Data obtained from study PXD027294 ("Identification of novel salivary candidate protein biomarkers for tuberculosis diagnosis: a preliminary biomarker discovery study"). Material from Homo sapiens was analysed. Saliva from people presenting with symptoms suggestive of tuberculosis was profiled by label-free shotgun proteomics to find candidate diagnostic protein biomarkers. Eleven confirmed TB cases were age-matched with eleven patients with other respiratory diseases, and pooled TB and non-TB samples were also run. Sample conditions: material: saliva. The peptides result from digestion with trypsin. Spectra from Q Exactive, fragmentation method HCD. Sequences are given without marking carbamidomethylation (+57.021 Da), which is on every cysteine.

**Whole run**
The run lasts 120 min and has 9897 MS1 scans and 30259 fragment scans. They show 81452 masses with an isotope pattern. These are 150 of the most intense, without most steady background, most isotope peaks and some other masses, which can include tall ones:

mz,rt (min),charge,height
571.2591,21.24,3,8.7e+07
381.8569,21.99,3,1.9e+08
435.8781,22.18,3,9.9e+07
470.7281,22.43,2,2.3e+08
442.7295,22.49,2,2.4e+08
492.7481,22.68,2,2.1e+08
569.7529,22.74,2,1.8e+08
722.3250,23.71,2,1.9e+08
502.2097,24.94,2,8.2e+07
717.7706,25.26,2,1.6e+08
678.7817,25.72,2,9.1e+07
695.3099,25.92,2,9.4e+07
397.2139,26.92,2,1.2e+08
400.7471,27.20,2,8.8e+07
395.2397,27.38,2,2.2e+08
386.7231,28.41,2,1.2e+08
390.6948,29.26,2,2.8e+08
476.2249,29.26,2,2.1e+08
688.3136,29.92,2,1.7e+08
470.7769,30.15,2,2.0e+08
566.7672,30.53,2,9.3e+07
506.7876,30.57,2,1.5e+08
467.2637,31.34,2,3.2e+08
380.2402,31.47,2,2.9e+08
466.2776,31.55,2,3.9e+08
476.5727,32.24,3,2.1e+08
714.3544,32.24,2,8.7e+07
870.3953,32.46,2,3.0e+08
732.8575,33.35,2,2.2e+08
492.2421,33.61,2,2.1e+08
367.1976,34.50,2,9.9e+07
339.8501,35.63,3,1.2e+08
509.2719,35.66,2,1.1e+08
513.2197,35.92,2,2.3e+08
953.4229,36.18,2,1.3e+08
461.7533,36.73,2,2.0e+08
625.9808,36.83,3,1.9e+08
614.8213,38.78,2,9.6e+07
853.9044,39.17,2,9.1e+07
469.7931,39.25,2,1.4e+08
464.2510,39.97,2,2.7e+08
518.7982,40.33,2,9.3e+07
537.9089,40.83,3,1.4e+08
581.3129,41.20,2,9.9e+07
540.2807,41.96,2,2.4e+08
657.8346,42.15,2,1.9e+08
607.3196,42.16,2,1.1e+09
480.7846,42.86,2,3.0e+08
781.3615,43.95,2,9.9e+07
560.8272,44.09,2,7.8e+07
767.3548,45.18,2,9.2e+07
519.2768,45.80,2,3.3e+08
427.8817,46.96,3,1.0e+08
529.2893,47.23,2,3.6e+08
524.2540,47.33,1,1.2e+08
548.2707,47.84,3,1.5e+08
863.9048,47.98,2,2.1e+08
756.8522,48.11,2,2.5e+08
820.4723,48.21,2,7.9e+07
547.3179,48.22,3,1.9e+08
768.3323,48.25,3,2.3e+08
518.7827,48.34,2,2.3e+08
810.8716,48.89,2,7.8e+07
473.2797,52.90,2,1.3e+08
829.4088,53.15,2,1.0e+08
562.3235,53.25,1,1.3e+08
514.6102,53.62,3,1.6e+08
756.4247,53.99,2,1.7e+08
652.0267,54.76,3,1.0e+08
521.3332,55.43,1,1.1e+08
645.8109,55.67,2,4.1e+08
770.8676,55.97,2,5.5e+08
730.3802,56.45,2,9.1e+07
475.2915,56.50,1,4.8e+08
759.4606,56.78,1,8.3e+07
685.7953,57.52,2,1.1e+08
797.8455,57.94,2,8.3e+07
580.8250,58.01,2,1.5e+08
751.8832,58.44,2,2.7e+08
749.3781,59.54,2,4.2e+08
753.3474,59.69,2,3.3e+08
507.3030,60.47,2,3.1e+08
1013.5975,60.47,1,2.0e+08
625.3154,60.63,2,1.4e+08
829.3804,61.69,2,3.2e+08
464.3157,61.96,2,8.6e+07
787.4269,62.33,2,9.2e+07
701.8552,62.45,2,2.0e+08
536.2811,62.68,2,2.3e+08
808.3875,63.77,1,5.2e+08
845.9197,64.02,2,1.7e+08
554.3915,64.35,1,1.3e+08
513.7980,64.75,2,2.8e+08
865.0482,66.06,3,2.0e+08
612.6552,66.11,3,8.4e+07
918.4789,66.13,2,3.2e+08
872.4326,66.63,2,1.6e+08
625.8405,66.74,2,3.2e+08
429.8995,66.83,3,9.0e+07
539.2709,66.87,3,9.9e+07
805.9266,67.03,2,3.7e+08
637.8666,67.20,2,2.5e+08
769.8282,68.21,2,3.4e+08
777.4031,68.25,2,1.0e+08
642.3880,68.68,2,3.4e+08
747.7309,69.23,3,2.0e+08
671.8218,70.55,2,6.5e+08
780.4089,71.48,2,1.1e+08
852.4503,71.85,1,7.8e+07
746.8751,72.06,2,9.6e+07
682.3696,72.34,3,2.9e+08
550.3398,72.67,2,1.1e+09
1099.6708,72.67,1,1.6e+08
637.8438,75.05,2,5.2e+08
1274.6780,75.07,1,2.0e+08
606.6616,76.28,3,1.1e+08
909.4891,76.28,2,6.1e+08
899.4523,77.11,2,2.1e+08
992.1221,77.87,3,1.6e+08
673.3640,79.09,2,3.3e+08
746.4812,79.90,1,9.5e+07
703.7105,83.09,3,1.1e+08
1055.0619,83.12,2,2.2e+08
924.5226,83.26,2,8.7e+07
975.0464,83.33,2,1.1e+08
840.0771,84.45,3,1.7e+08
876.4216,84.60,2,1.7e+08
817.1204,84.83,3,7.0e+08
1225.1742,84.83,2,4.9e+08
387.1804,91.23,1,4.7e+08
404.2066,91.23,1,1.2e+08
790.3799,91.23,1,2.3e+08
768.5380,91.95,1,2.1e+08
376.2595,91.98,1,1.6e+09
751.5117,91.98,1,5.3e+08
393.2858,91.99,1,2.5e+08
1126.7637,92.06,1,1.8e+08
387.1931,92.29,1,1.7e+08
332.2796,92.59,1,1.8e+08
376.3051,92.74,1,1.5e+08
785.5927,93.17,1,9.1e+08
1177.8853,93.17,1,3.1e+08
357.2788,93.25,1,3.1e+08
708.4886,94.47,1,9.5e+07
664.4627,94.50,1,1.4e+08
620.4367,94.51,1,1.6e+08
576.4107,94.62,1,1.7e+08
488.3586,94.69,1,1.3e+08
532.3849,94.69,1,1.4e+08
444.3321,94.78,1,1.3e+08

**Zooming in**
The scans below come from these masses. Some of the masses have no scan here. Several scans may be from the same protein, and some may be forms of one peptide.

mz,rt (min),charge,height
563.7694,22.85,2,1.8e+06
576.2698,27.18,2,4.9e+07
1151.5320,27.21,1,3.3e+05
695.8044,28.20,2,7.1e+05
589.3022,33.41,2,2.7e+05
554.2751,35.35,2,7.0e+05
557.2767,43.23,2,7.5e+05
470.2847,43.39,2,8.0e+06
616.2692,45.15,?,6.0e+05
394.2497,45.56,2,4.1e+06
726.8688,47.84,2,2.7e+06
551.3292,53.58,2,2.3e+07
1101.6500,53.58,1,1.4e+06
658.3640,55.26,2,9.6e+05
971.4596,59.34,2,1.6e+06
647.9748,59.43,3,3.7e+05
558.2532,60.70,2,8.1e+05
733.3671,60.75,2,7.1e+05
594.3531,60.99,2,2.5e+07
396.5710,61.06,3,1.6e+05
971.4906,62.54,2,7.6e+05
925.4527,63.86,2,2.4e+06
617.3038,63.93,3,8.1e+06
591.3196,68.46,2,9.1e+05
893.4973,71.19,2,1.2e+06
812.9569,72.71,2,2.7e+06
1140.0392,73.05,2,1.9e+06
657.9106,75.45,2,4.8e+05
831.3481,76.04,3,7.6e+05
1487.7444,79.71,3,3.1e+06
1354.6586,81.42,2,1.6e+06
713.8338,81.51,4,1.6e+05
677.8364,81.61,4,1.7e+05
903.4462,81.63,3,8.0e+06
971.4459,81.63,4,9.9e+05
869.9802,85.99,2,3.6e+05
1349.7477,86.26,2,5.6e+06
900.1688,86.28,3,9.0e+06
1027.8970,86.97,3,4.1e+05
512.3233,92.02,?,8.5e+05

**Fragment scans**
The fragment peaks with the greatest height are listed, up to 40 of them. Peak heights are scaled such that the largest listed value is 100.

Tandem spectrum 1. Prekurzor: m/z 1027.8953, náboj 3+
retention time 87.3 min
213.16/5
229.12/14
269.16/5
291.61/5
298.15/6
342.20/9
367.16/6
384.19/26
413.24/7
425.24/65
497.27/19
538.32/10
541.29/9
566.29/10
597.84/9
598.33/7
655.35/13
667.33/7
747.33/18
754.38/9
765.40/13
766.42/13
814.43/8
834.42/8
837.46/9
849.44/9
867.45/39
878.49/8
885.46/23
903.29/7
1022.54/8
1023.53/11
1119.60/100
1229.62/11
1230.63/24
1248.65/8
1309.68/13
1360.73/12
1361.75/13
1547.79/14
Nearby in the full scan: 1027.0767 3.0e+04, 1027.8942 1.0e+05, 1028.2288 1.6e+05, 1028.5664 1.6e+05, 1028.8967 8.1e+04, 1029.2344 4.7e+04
Candidate sequences:
1. [+43.0058]-DPKISTSLPVLDLIDAIQPGSINYDLLK, outside chance
Protein: Plastin-2 (LCP1, P13796), if the peptide is right
Identified fragments:
1119.60 → y10
425.24 → int(PVLD)
867.45 → b8-18
384.19 → b3
1230.63 → y11-17
885.46 → b8
497.27 → b4
229.12 → int(LD)
1309.68 → b12
765.40 → y6
1361.75 → y12 isotope
655.35 → b12^2+
1360.73 → y12
1229.62 → y11-18
538.32 → int(PVLDL)
566.29 → b5-18
754.38 → b7-18
541.29 → b10^2+
342.20 → int(LDL)
597.84 → b11^2+
878.49 → y7
1022.54 → y9
413.24 → int(LIDA)
667.33 → b6-18
367.16 → b3-17
213.16 → int(VL)

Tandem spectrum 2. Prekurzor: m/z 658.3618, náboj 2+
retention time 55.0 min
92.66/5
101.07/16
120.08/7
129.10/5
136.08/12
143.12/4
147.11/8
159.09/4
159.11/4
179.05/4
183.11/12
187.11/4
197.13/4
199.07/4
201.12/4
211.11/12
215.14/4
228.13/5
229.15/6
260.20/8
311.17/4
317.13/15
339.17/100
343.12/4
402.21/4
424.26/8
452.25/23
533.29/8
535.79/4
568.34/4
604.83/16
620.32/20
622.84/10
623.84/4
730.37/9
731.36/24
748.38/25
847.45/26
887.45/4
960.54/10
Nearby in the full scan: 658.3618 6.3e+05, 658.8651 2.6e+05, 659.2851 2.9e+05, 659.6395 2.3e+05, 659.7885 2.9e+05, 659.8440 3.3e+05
Candidate sequences:
1. QVQLVQSGSELK, secure
Protein: Immunoglobulin heavy variable 7-4-1 (IGHV7-4-1, A0A0J9YVY3)
Identified fragments:
339.17 → b3-17
847.45 → y8
748.38 → y7
731.36 → y7-17
452.25 → b4-17
620.32 → y6
101.07 → a1
211.11 → b2-17
960.54 → y9
730.37 → y7-18
147.11 → y1
533.29 → y5
260.20 → y2
228.13 → b2
129.10 → y1-18
535.79 → y10-18^2+

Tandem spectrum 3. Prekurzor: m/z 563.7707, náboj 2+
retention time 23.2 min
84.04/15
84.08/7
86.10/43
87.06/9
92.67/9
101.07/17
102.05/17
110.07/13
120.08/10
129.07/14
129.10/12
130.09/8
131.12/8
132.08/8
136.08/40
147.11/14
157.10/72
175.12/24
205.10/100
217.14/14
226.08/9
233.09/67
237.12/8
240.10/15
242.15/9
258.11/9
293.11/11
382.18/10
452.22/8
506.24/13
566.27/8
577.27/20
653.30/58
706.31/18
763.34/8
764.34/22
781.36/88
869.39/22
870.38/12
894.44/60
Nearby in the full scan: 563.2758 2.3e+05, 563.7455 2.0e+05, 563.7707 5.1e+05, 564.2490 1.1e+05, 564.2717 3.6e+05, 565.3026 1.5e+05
Candidate sequences:
1. TMIQSNYNR, secure
Protein: Transcobalamin-1 (TCN1, P20061)
Identified fragments:
205.10 → a2
781.36 → y6
233.09 → b2
894.44 → y7
653.30 → y5
86.10 → imm(L/I)
136.08 → imm(Y)
175.12 → y1
101.07 → imm(Q)
84.04 → imm(Q-17)
382.18 → y6-18^2+
242.15 → int(IQ)
87.06 → imm(N)
763.34 → y6-18
452.22 → y3
566.27 → y4

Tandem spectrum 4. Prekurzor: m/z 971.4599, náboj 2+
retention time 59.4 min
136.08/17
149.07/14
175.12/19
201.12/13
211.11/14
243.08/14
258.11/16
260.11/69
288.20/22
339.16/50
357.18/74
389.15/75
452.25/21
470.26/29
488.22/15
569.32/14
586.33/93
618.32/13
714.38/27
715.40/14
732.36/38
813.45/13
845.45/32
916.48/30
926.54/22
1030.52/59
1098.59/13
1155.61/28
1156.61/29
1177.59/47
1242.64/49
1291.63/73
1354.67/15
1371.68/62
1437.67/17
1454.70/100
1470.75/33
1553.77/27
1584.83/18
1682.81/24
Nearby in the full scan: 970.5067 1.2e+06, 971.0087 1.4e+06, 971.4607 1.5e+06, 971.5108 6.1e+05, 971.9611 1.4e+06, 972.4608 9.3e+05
Candidate sequences:
1. MQEVYNFNAINNSEIR, secure
Protein: Leukotriene A-4 hydrolase (LTA4H, P09960)
Identified fragments:
1454.70 → y12
389.15 → b3
357.18 → int(QEV)
1291.63 → y11
260.11 → b2
1030.52 → y9
339.16 → int(QEV-18)
1177.59 → y10
732.36 → y6
845.45 → y7
916.48 → y8
1553.77 → y13
1682.81 → y14
288.20 → y2
175.12 → y1
1437.67 → y12-17
136.08 → imm(Y)
258.11 → int(QE)
488.22 → b4
243.08 → b2-17
618.32 → y5

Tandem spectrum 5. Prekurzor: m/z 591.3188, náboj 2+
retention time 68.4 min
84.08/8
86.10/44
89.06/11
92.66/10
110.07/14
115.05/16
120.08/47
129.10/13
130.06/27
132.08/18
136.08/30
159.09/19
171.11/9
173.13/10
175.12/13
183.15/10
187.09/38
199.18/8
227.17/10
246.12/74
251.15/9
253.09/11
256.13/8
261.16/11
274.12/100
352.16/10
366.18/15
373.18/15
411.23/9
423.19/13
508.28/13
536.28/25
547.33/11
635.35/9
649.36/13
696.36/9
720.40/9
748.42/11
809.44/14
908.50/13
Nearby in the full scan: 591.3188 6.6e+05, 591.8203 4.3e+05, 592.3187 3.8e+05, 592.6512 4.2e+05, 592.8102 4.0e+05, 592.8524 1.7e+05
Candidate sequences:
1. SWVLAVDHLAA, favoured
Protein: Protein LEG1 homolog (LEG1, Q6P5S2), if the peptide is right
Identified fragments:
274.12 → b2
246.12 → a2
86.10 → imm(L/I)
159.09 → imm(W)
366.18 → int(DHL)
373.18 → b3
110.07 → imm(H)
809.44 → y8
423.19 → int(AVDH)
908.50 → y9
253.09 → int(DH)
352.16 → int(VDH)
171.11 → int(AV)
696.36 → y7
411.23 → y4
251.15 → int(HL)

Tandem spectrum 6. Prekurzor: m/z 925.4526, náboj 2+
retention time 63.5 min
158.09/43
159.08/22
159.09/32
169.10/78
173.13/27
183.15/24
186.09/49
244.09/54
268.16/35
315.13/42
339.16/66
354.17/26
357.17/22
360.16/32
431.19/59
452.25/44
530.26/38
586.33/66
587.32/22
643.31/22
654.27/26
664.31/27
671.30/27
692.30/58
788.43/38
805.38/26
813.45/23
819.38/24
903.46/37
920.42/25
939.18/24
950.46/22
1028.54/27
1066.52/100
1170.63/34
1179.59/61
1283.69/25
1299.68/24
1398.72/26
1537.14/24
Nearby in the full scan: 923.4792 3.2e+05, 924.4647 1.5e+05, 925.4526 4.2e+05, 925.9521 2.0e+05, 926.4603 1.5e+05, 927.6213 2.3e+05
Candidate sequences:
1. NAEENLIYDYHLIDK, probable
Protein: Transcobalamin-1 (TCN1, P20061)
Identified fragments:
1066.52 → y8
339.16 → int(ENL-18)
1179.59 → y9
186.09 → b2
158.09 → a2
315.13 → b3
788.43 → y6
903.46 → y7
671.30 → b6
654.27 → b6-17
357.17 → int(ENL)

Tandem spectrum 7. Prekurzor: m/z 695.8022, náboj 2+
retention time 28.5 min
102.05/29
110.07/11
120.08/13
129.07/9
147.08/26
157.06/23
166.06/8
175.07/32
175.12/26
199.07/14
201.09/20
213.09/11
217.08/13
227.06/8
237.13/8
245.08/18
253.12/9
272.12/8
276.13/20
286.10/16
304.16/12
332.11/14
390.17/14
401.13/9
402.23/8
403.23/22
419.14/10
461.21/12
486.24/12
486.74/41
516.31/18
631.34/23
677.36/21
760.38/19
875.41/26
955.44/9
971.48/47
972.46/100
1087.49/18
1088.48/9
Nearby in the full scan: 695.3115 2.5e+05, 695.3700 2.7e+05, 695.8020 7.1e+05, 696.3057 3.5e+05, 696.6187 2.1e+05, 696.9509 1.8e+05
Candidate sequences:
1. SSEDPN[+0.9840]EDIVER, secure
Protein: Immunoglobulin J chain (JCHAIN, P01591)
Identified fragments:
972.46 → y8
486.74 → y8^2+
175.07 → b2
102.05 → imm(E)
147.08 → a2
175.12 → y1
875.41 → y7
631.34 → y5
157.06 → b2-18
403.23 → y3
760.38 → y6
1087.49 → y9
245.08 → int(ED)
516.31 → y4
286.10 → b3-18
199.07 → int(SE-18)
332.11 → int(SED)
217.08 → int(SE)
304.16 → y2
213.09 → int(DP)
419.14 → b4
955.44 → y8-17
401.13 → b4-18
227.06 → int(ED-18)

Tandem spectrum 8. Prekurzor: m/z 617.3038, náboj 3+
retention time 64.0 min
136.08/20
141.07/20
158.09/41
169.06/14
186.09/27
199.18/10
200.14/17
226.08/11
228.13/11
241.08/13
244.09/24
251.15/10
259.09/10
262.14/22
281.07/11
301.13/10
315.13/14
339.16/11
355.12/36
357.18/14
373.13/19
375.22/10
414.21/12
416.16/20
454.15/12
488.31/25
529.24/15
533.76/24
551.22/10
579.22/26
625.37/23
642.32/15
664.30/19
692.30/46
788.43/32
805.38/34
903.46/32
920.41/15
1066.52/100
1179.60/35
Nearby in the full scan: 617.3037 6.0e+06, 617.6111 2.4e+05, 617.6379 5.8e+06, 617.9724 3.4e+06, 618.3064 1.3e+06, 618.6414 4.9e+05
The same neutral mass as scan 6, at another charge and at about the same time. Shared peaks include scan 6's b2, b3, y6, y7, y8 and y9.
Candidate sequences:
1. NAEENLIYDYHLIDK, secure
Protein: Transcobalamin-1 (TCN1, P20061)
Identified fragments:
1066.52 → y8
158.09 → a2
355.12 → int(EEN-18)
1179.60 → y9
788.43 → y6
903.46 → y7
186.09 → b2
579.22 → int(YDYH)
488.31 → y4
244.09 → int(EN)
533.76 → y8^2+
625.37 → y5
262.14 → y2
136.08 → imm(Y)
416.16 → int(DYH)
373.13 → int(EEN)
200.14 → int(NL-28)
529.24 → int(DYHL)
357.18 → int(ENL)
169.06 → b2-17
315.13 → b3
241.08 → int(EE-18)
414.21 → int(YHL)
228.13 → int(NL)
339.16 → int(ENL-18)
226.08 → int(EN-18)
375.22 → y3
301.13 → int(YH)
259.09 → int(EE)
251.15 → int(HL)

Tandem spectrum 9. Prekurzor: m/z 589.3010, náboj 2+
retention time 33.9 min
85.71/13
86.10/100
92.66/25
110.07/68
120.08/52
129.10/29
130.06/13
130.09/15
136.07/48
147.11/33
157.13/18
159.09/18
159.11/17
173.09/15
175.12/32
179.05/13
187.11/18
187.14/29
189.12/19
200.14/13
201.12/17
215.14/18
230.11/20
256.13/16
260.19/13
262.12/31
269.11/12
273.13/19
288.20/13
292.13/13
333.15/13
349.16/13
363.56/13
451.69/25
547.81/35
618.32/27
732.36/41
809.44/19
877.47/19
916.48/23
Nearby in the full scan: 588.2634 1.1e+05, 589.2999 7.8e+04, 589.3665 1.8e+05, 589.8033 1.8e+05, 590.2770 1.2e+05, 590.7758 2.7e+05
Relative to scan 4, this peptide measures about 764.32 Da lighter. Recurring here: that scan's y1, y2, y5, y6 and y8.
Candidate sequences:
1. FNAINNSEIR, secure
Protein: Leukotriene A-4 hydrolase (LTA4H, P09960)
Identified fragments:
86.10 → imm(L/I)
120.08 → imm(F)
732.36 → y6
175.12 → y1
262.12 → b2
618.32 → y5
916.48 → y8
288.20 → y2
333.15 → b3

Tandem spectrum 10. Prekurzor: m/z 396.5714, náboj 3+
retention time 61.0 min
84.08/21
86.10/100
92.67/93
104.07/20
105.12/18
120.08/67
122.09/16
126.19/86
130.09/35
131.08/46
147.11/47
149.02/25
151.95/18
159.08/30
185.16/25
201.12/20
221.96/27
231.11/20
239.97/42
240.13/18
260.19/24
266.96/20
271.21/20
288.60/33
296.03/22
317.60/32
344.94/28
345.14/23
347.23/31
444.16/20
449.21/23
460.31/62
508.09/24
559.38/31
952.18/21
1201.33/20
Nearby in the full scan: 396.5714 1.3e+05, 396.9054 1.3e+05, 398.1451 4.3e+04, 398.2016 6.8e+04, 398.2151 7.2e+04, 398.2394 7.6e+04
Candidate sequences:
1. GTSAVNVVLSLK, secure
Protein: Transcobalamin-1 (TCN1, P20061)
Identified fragments:
86.10 → imm(L/I)
460.31 → y4
147.11 → y1
131.08 → a2
130.09 → y1-17
559.38 → y5
347.23 → y3
159.08 → b2
260.19 → y2
84.08 → imm(K-17)
122.09 → y2-17^2+

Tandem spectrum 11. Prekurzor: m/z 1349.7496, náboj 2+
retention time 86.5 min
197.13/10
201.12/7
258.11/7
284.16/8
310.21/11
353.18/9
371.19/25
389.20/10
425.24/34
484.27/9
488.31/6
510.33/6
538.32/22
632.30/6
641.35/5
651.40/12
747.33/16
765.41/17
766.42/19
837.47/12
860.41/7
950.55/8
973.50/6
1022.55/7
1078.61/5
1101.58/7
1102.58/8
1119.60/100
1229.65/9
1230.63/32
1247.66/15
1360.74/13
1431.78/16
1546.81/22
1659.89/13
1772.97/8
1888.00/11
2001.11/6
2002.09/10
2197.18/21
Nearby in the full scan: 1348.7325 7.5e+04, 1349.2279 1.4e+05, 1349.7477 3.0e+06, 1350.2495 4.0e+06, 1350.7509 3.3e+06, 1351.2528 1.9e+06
Candidate sequences:
1. ISTSLPVLDLIDAIQPGSINYDLLK, secure
Protein: Plastin-2 (LCP1, P13796)
Identified fragments:
1119.60 → y10
425.24 → int(PVLD)
1230.63 → y11-17
371.19 → b4-18
1546.81 → y14
538.32 → int(PVLDL)
2197.18 → y20
765.41 → y6
1431.78 → y13
1247.66 → y11
1659.89 → y15
1360.74 → y12
310.21 → int(LPV)
1888.00 → y17
389.20 → b4
197.13 → int(PV)
1229.65 → y11-18
484.27 → b5-18
1102.58 → y10-17
284.16 → b3-18
1772.97 → y16
201.12 → b2
1022.55 → y9
1101.58 → y10-18
488.31 → y4
632.30 → int(PGSINY)

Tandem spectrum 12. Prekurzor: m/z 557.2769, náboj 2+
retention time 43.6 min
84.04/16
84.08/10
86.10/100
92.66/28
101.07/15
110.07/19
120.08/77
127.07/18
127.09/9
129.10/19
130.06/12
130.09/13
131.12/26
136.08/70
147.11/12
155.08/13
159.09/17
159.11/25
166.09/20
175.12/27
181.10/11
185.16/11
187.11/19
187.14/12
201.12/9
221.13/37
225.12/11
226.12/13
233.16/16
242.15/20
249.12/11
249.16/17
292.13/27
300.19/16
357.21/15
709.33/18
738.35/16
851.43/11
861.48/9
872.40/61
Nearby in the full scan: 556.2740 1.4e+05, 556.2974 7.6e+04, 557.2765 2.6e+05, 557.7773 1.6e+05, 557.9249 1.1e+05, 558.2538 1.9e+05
Candidate sequences:
1. LQYGWQYR, uncertain
Protein: Protein LEG1 homolog (LEG1, Q6P5S2), if the peptide is right
Identified fragments:
86.10 → imm(L/I)
136.08 → imm(Y)
872.40 → y6
175.12 → y1
242.15 → b2
709.33 → y5
159.09 → imm(W)
84.04 → imm(Q-17)
101.07 → imm(Q)
225.12 → b2-17

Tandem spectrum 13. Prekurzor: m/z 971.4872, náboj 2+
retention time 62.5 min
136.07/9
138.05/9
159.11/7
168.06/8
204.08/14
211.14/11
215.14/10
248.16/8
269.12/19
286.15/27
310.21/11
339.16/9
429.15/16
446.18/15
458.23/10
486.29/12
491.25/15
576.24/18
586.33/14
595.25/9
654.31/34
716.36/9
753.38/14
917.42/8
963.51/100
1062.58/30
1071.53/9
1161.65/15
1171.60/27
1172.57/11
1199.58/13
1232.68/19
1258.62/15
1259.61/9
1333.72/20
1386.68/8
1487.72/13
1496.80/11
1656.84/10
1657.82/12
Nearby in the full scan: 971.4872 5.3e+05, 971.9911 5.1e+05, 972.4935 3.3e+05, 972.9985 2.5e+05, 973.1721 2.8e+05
Candidate sequences:
1. NK[+43.0058]CYTAVVPLVYGGETK, probable
Protein: Immunoglobulin J chain (JCHAIN, P01591)
Identified fragments:
963.51 → y9
654.31 → y6
1062.58 → y10
286.15 → b2
1171.60 → b10-18
1333.72 → y13
1232.68 → y12
269.12 → b2-17
429.15 → b3-17
446.18 → b3
491.25 → y5
1161.65 → y11
753.38 → y7
211.14 → int(PL)
1496.80 → y14
310.21 → int(VPL)
1172.57 → b10-17
1656.84 → y15
136.07 → imm(Y)
248.16 → y2

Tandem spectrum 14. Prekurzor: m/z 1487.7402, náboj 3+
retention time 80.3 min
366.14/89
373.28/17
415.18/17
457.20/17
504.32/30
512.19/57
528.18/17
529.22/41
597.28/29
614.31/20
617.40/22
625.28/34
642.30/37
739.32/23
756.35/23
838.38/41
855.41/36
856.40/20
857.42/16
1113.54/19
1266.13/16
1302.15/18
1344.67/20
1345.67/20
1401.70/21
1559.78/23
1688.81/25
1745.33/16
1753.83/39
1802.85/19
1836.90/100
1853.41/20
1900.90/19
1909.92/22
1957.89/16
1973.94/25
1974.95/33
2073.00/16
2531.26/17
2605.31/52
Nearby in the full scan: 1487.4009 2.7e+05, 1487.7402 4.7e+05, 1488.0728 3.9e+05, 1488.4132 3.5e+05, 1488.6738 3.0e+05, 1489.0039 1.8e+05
Candidate sequences:
1. LGEDNINVVEGNEQFIS[+27.9949]ASKSIVH[+15.9949]PSYNSNTLNNDIMLIK, outside chance
Protein: Serine protease 1 (PRSS1, P00760, Bos taurus), a common contaminant, if the peptide is right
Identified fragments:
1836.90 → y16
512.19 → b5-17
529.22 → b5
838.38 → b8-17
1753.83 → b16-18
642.30 → b6
855.41 → b8
625.28 → b6-17
504.32 → y4
756.35 → b7
739.32 → b7-17
617.40 → y5
1853.41 → y33^2+
1345.67 → y24^2+
614.31 → a6
415.18 → b4
373.28 → y3
457.20 → int(DNIN)
1745.33 → y31-18^2+
2073.00 → y37-17^2+
1957.89 → b18

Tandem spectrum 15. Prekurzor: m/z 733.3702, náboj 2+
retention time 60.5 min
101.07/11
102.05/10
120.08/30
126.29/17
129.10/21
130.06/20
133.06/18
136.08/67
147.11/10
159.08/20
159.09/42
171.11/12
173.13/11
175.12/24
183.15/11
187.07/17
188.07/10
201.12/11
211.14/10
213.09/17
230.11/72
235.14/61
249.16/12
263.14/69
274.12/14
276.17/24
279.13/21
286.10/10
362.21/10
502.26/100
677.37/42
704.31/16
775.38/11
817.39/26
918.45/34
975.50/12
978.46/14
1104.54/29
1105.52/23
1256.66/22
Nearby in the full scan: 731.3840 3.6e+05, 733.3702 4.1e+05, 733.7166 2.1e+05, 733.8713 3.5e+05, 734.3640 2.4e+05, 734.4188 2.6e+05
Candidate sequences:
1. VYVWTLSDPETR, secure
Protein: WD repeat-containing protein 1 (WDR1, O75083)
Identified fragments:
502.26 → y4
263.14 → b2
136.08 → imm(Y)
235.14 → a2
159.09 → imm(W)
918.45 → y8
1104.54 → y9
817.39 → y7
175.12 → y1
276.17 → y2
213.09 → int(DP)
704.31 → y6
173.13 → int(LS-28)
201.12 → int(LS)
102.05 → imm(E)
362.21 → b3

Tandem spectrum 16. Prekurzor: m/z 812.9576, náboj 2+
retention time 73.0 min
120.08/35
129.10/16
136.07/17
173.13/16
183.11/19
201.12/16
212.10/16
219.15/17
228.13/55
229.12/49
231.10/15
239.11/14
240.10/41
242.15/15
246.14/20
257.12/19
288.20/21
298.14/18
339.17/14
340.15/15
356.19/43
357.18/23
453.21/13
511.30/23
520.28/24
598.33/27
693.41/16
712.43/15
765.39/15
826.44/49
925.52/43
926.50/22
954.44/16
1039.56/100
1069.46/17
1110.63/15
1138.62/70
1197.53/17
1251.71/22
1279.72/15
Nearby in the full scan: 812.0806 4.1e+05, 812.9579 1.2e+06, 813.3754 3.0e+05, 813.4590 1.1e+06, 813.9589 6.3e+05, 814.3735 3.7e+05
Candidate sequences:
1. IFIHSLDVNVIQQV, secure
Protein: BPI fold-containing family A member 2 (BPIFA2, Q96DR5)
Identified fragments:
1039.56 → b9
1138.62 → b10
228.13 → y2-18
229.12 → y2-17
826.44 → b7
925.52 → b8
356.19 → y3-18
120.08 → imm(F)
598.33 → b5
520.28 → b9^2+
357.18 → y3-17
511.30 → b4
1251.71 → b11
246.14 → y2
183.11 → int(SL-18)
257.12 → int(QQ)
201.12 → int(SL)
693.41 → b6-18
173.13 → int(SL-28)
1110.63 → a10
242.15 → int(IQ)
453.21 → int(HSLD)

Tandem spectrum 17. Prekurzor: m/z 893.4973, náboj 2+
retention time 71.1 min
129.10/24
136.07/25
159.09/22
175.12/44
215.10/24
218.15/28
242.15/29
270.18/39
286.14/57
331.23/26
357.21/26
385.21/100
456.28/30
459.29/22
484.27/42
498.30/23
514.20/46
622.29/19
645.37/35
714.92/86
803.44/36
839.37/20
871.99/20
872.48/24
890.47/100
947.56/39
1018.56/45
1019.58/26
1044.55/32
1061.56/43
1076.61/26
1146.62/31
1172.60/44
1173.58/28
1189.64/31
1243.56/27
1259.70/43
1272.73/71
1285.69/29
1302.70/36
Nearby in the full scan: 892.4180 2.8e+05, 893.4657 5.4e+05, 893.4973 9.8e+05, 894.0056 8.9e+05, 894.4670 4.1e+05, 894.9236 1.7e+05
Candidate sequences:
1. VDLGVLQK[+43.0058]SSAWQLAK, probable
Protein: BPI fold-containing family A member 2 (BPIFA2, Q96DR5)
Identified fragments:
385.21 → b4
890.47 → y8
286.14 → int(DLG)
1172.60 → y10-17
1061.56 → y9
484.27 → b5
270.18 → int(LGV)
803.44 → y7
1302.70 → y11
645.37 → y5
456.28 → a5
242.15 → int(LQ)
1285.69 → y11-17
218.15 → y2
331.23 → y3
215.10 → b2
129.10 → y1-18
159.09 → imm(W)
459.29 → y4

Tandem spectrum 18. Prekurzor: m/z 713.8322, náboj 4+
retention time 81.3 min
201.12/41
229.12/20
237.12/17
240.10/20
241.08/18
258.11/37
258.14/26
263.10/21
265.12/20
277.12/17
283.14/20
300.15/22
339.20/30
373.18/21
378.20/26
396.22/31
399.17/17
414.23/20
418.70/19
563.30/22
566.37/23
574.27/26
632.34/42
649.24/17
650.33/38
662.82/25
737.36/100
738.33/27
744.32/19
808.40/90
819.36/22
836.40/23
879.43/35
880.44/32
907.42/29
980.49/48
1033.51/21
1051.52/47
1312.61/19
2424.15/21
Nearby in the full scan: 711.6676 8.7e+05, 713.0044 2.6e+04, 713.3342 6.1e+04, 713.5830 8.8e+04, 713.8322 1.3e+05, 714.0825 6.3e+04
Candidate sequences:
1. EK[+43.0058]LCYVALDFENEM[+15.9949]ATAASSSSLEK, uncertain
Protein: Actin, alpha skeletal muscle (ACTA1, P68133) (or a close relative), if the peptide is right
Identified fragments:
737.36 → y7
808.40 → y8
980.49 → y10
1051.52 → y11
201.12 → int(SL)
650.33 → y6
879.43 → y9
396.22 → b3-18
907.42 → b7
574.27 → b4
258.14 → y2-18
836.40 → b6
300.15 → int(ALD)
563.30 → y5
819.36 → b6-17
263.10 → int(DF)
1033.51 → y11-18
229.12 → int(LD)
414.23 → b3
283.14 → b2-18
418.70 → b6^2+
277.12 → int(FE)

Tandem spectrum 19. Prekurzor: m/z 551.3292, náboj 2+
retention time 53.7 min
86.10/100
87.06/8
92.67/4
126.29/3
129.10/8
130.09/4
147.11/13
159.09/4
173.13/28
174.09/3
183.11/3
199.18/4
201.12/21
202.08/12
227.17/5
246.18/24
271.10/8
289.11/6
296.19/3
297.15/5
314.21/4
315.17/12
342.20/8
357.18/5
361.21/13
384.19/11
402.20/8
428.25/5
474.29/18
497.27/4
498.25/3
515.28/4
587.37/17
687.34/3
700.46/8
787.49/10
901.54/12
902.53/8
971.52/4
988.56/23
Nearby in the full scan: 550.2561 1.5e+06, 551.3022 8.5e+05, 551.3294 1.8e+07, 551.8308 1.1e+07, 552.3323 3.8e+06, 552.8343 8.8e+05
Candidate sequences:
1. ISNSLILDVK, secure
Protein: BPI fold-containing family A member 2 (BPIFA2, Q96DR5)
Identified fragments:
86.10 → imm(L/I)
173.13 → a2
246.18 → y2
988.56 → y9
201.12 → b2
474.29 → y4
587.37 → y5
361.21 → y3
147.11 → y1
901.54 → y8
202.08 → int(SN)
315.17 → b3
384.19 → b4-18
787.49 → y7
271.10 → int(SNS-18)
129.10 → y1-18
87.06 → imm(N)
342.20 → int(ILD)
700.46 → y6
402.20 → b4
289.11 → int(SNS)
428.25 → int(NSLI)
297.15 → b3-18
227.17 → int(LI)
314.21 → int(SLI)
199.18 → int(LI-28)
130.09 → y1-17
515.28 → b5
497.27 → b5-18
296.19 → int(SLI-18)
183.11 → b2-18
174.09 → int(SN-28)
498.25 → b5-17

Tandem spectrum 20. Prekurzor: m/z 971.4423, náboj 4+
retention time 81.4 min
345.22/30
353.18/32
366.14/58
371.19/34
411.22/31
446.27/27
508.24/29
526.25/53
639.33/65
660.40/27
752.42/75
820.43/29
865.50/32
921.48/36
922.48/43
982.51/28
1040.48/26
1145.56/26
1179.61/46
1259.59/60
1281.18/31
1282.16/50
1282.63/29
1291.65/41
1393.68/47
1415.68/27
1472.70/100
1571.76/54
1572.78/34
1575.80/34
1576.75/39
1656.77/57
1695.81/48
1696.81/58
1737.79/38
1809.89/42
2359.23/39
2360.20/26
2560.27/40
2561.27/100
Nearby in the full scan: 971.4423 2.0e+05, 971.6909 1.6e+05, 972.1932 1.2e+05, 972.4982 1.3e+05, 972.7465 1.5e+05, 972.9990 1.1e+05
Candidate sequences: no reliable match

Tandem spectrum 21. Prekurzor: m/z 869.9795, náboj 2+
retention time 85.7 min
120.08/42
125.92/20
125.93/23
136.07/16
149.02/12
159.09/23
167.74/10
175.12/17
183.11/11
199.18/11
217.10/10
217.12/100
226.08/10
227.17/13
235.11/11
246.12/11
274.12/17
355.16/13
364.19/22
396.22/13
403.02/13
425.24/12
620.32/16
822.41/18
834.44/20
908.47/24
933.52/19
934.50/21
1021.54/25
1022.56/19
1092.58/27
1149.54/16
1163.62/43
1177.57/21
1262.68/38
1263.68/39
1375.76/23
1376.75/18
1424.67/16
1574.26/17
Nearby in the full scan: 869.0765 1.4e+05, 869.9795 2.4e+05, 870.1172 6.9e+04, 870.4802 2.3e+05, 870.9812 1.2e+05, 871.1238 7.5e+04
Candidate sequences:
1. SWVLAVDHLAAVLFPT, secure
Protein: Protein LEG1 homolog (LEG1, Q6P5S2)
Identified fragments:
217.12 → y2
1163.62 → b11
120.08 → imm(F)
1263.68 → b12 isotope
1262.68 → b12
1092.58 → b10
1021.54 → b9
908.47 → b8
159.09 → imm(W)
1375.76 → b13
364.19 → y3
274.12 → b2
246.12 → a2

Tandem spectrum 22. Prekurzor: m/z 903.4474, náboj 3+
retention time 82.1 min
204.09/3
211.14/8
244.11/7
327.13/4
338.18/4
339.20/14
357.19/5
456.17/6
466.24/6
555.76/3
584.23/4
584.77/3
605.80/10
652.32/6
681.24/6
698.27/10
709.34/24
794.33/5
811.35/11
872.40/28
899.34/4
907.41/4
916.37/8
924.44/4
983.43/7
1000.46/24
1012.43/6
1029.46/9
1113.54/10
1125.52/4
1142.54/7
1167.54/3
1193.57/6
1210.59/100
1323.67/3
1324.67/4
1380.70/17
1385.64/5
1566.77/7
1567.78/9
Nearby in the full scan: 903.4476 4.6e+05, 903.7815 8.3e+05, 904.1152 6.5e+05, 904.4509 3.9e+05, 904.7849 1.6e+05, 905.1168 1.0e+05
Candidate sequences:
1. FAPDNEQNILWGLPLQYGWQYR, secure
Protein: Protein LEG1 homolog (LEG1, Q6P5S2)
Identified fragments:
1210.59 → y9
872.40 → y6
1000.46 → y7
709.34 → y5
1380.70 → y11
339.20 → int(PLQ)
698.27 → int(PDNEQN)
1113.54 → y8
605.80 → y9^2+
1567.78 → y12 isotope
1029.46 → b9
211.14 → int(LP)
916.37 → b8
1566.77 → y12
244.11 → int(WG)
1142.54 → b10
983.43 → y7-17
456.17 → int(PDNE)
652.32 → y4
466.24 → y3
1012.43 → b9-17
1193.57 → y9-17
1385.64 → b12
357.19 → int(LWG)
338.18 → y2
1125.52 → b10-17
327.13 → int(PDN)
899.34 → b8-17
1324.67 → y10 isotope
1323.67 → y10

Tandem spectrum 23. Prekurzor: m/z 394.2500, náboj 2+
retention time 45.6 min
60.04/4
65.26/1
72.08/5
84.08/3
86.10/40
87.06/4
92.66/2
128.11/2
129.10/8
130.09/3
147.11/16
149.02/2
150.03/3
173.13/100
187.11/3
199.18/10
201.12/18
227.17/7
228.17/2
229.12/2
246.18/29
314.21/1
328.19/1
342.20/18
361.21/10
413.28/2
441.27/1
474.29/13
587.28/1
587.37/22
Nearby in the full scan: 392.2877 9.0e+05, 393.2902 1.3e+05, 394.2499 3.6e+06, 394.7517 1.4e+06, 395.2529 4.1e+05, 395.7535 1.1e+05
Relative to scan 19, the neutral mass is about 314.16 Da lighter. The peaks in common include scan 19's y1, y2, y3, y4 and y5. Shifted by that mass: that scan's b5 to 201.12 (b2 here).
Candidate sequences:
1. SLILDVK, probable
2. SILLDVK, outside chance
The sequence fits with Ile and with Leu.
Protein: BPI fold-containing family A member 2 (BPIFA2, Q96DR5) (or a close relative)
Identified fragments under the best match:
173.13 → a2
86.10 → imm(L/I)
246.18 → y2
587.37 → y5
342.20 → int(ILD)
201.12 → b2
147.11 → y1
474.29 → y4
361.21 → y3
199.18 → int(LI-28)
129.10 → y1-18
227.17 → int(LI)
72.08 → imm(V)
60.04 → a1
130.09 → y1-17
84.08 → imm(K-17)
228.17 → y2-18
229.12 → int(LD)
441.27 → int(ILDV)
314.21 → b3
328.19 → int(LDV)

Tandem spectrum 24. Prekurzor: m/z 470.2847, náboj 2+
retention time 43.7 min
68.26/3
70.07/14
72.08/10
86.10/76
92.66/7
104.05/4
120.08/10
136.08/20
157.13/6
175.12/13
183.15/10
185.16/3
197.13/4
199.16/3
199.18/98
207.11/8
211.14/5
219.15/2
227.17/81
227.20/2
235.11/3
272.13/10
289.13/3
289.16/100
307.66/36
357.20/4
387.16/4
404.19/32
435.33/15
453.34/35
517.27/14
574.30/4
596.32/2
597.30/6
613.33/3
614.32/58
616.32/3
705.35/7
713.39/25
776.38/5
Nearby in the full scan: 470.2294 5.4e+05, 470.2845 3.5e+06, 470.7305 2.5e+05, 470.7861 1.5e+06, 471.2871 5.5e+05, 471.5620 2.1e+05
Candidate sequences:
1. IIVPLN[+0.9840]NR, secure
Protein: Immunoglobulin J chain (JCHAIN, P01591)
Identified fragments:
289.16 → y2
199.18 → a2
227.17 → b2
86.10 → imm(L/I)
614.32 → y5
307.66 → y5^2+
404.19 → y3
713.39 → y6
517.27 → y4
70.07 → imm(P)
175.12 → y1
183.15 → int(PL-28)
72.08 → imm(V)
272.13 → y2-17
597.30 → y5-17
211.14 → int(PL)
387.16 → y3-17
357.20 → y6^2+
197.13 → int(VP)

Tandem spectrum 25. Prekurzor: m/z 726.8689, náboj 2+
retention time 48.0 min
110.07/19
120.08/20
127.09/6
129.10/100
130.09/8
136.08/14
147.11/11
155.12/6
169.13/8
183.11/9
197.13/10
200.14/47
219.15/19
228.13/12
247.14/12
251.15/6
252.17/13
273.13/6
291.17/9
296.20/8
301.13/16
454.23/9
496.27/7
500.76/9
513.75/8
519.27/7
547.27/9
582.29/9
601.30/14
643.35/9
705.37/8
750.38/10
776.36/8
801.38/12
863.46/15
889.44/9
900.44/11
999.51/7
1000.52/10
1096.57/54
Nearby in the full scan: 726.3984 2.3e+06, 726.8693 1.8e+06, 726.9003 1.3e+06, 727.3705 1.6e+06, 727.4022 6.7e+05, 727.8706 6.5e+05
Candidate sequences: no reliable match

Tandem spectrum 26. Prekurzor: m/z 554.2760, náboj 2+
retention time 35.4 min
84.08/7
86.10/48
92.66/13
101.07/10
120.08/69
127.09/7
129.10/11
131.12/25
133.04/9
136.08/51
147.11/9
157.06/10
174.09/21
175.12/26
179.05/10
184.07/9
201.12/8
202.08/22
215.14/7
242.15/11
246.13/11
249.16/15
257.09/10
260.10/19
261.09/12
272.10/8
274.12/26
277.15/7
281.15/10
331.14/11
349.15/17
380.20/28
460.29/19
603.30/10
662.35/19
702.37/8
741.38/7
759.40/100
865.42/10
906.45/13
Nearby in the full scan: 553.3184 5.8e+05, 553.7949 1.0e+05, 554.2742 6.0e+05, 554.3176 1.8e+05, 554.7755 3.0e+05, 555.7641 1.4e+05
Candidate sequences:
1. NSFPSDATLR, secure
Protein: Scavenger receptor cysteine-rich domain-containing protein DMBT1 (DMBT1, Q9UGM3)
Identified fragments:
759.40 → y7
120.08 → imm(F)
86.10 → imm(L/I)
380.20 → y7^2+
175.12 → y1
202.08 → b2
174.09 → a2
662.35 → y6
460.29 → y4
349.15 → b3
906.45 → y8
331.14 → b3-18
184.07 → b2-18
741.38 → y7-18
215.14 → int(TL)

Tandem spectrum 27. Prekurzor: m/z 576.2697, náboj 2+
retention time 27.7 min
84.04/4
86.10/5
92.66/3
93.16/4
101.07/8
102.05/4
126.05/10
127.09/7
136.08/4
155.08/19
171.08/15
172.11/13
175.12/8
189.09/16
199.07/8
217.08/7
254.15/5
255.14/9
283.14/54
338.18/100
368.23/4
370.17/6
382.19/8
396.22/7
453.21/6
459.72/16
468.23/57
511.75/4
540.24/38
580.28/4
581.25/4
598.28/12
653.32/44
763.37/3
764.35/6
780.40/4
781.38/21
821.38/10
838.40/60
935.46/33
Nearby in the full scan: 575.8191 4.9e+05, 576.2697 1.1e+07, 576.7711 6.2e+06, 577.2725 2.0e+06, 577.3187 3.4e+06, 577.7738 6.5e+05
Candidate sequences:
1. ESPGQLSDYR, secure
Protein: Protein LEG1 homolog (LEG1, Q6P5S2)
Identified fragments:
338.18 → y2
838.40 → y7
468.23 → y8^2+
283.14 → int(PGQ)
653.32 → y5
540.24 → y4
935.46 → y8
781.38 → y6
155.08 → int(PG)
189.09 → a2
459.72 → y8-17^2+
598.28 → int(PGQLSD)
821.38 → y7-17
382.19 → y6-18^2+
175.12 → y1
101.07 → imm(Q)
199.07 → b2-18
396.22 → int(PGQL)
217.08 → b2
127.09 → int(PG-28)
764.35 → y6-17
453.21 → y3
370.17 → int(SPGQ)
86.10 → imm(L/I)
511.75 → y9^2+
136.08 → imm(Y)
84.04 → imm(E-18)
102.05 → a1
763.37 → y6-18

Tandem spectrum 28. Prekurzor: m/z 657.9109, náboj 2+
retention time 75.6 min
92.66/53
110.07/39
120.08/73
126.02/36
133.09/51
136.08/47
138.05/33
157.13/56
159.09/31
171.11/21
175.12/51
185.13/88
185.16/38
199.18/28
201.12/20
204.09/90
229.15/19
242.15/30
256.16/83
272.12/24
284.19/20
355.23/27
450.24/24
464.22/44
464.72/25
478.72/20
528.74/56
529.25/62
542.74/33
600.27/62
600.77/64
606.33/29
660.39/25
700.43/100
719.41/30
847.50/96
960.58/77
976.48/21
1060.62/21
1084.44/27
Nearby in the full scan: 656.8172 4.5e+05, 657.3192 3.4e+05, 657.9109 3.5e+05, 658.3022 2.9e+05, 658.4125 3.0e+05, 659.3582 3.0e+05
Candidate sequences:
1. LAAVLFPTTLIR, secure
Protein: Protein LEG1 homolog (LEG1, Q6P5S2)
Identified fragments:
700.43 → y6
847.50 → y7
185.13 → b2
256.16 → b3
960.58 → y8
120.08 → imm(F)
157.13 → a2
175.12 → y1
242.15 → int(AAV)
355.23 → b4
284.19 → int(AVL)

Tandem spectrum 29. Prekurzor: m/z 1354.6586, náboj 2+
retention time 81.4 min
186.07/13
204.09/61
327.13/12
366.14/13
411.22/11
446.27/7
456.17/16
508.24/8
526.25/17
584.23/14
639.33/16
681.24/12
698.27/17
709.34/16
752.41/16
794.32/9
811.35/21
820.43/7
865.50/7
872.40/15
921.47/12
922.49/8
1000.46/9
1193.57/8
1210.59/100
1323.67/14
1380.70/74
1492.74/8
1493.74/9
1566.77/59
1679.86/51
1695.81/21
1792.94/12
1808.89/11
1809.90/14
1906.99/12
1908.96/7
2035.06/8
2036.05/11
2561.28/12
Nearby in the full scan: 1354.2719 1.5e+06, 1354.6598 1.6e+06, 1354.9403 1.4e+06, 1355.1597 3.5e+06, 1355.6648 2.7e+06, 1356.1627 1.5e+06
The same neutral mass as scan 22, at another charge. Shared peaks include scan 22's y5, y6, y7, y9, y10, y11 and y12.
Candidate sequences:
1. FAPDNEQNILWGLPLQYGWQYR, probable
Protein: Protein LEG1 homolog (LEG1, Q6P5S2)
Identified fragments:
1210.59 → y9
1380.70 → y11
1566.77 → y12
1679.86 → y13
698.27 → int(PDNEQN)
456.17 → int(PDNE)
709.34 → y5
872.40 → y6
584.23 → int(PDNEQ)
1323.67 → y10
1792.94 → y14
327.13 → int(PDN)
1906.99 → y15
1000.46 → y7
1193.57 → y9-17

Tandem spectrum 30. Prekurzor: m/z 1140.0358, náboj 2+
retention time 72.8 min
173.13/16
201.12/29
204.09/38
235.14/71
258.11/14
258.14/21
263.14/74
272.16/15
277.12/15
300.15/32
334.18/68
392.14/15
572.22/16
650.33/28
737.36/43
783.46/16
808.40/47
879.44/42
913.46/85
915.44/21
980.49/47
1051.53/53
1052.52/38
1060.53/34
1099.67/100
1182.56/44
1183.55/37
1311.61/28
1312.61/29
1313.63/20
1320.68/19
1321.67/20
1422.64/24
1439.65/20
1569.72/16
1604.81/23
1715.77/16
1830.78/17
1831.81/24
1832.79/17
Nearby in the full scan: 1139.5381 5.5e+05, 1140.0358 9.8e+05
Candidate sequences:
1. YVALDFENEM[+15.9949]ATAASSSSLEK, probable
Protein: Actin, alpha skeletal muscle (ACTA1, P68133) (or a close relative)
Identified fragments:
263.14 → b2
235.14 → a2
334.18 → b3
1051.53 → y11
808.40 → y8
980.49 → y10
737.36 → y7
879.44 → y9
300.15 → int(ALD)
650.33 → y6
258.14 → y2-18
1832.79 → y17
392.14 → int(DFE)

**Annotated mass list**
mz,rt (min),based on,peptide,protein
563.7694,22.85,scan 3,TMIQSNYNR,TCN1
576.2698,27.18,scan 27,ESPGQLSDYR,LEG1
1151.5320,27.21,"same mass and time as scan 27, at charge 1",ESPGQLSDYR,LEG1
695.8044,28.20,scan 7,SSEDPN[+0.9840]EDIVER,JCHAIN
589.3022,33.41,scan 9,FNAINNSEIR,LTA4H
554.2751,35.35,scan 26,NSFPSDATLR,DMBT1
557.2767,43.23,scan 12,LQYGWQYR (only a guess),"LEG1, if the peptide is right"
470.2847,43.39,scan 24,IIVPLN[+0.9840]NR,JCHAIN
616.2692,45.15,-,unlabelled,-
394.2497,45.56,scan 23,SLILDVK,BPIFA2 (or a close relative)
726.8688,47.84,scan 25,unlabelled,-
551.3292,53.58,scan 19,ISNSLILDVK,BPIFA2
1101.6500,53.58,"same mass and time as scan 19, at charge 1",ISNSLILDVK,BPIFA2
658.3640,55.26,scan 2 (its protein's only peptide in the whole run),QVQLVQSGSELK,IGHV7-4-1 (rests on one peptide)
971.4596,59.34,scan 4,MQEVYNFNAINNSEIR,LTA4H
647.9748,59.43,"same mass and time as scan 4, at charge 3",MQEVYNFNAINNSEIR,LTA4H
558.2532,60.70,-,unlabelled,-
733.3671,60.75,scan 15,VYVWTLSDPETR,WDR1
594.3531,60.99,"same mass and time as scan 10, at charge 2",GTSAVNVVLSLK,TCN1
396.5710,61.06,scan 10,GTSAVNVVLSLK,TCN1
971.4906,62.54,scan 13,NK[+43.0058]CYTAVVPLVYGGETK,JCHAIN
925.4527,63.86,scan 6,NAEENLIYDYHLIDK,TCN1
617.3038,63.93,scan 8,NAEENLIYDYHLIDK,TCN1
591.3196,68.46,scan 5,SWVLAVDHLAA (uncertain),"LEG1, if the peptide is right"
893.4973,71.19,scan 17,VDLGVLQK[+43.0058]SSAWQLAK,BPIFA2
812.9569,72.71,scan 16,IFIHSLDVNVIQQV,BPIFA2
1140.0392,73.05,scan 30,YVALDFENEM[+15.9949]ATAASSSSLEK,ACTA1 (or a close relative)
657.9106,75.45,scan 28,LAAVLFPTTLIR,LEG1
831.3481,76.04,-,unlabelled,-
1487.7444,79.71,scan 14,LGEDNINVVEGNEQFIS[+27.9949]ASKSIVH[+15.9949]PSYNSNTLNNDIMLIK (only a guess),"PRSS1 of Bos taurus, a contaminant, if the peptide is right"
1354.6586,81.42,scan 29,FAPDNEQNILWGLPLQYGWQYR,LEG1
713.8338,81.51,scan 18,EK[+43.0058]LCYVALDFENEM[+15.9949]ATAASSSSLEK (only a guess),"ACTA1 (or a close relative), if the peptide is right"
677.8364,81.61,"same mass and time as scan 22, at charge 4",FAPDNEQNILWGLPLQYGWQYR,LEG1
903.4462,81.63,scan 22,FAPDNEQNILWGLPLQYGWQYR,LEG1
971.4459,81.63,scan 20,unlabelled,-
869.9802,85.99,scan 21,SWVLAVDHLAAVLFPT,LEG1
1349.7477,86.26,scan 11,ISTSLPVLDLIDAIQPGSINYDLLK,LCP1
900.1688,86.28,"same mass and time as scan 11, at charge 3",ISTSLPVLDLIDAIQPGSINYDLLK,LCP1
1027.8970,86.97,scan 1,[+43.0058]-DPKISTSLPVLDLIDAIQPGSINYDLLK (only a guess),"LCP1, if the peptide is right"
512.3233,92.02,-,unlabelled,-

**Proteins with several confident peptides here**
- Scans 3, 6, 8 and 10: 3 peptides of Transcobalamin-1 (TCN1, P20061). These scans cover residues 42-62 and 107-121 of its 433 residues.
- Scans 4 and 9: 2 peptides of Leukotriene A-4 hydrolase (LTA4H, P09960). These scans cover residues 521-536 of its 611 residues.
- Scans 7, 13 and 24: 3 peptides of Immunoglobulin J chain (JCHAIN, P01591). These scans cover residues 47-58, 62-69 and 129-145 of its 159 residues.
- Scans 16, 17, 19 and 23: 4 peptides of BPI fold-containing family A member 2 (BPIFA2, Q96DR5). These scans cover residues 60-75, 104-113 and 222-235 of its 249 residues. 1 of the peptides could also come from a close relative.
- Scans 21, 22, 27, 28 and 29: 4 peptides of Protein LEG1 homolog (LEG1, Q6P5S2). These scans cover residues 35-44, 78-99 and 239-258 of its 330 residues. Scans 5 and 12 may belong here too.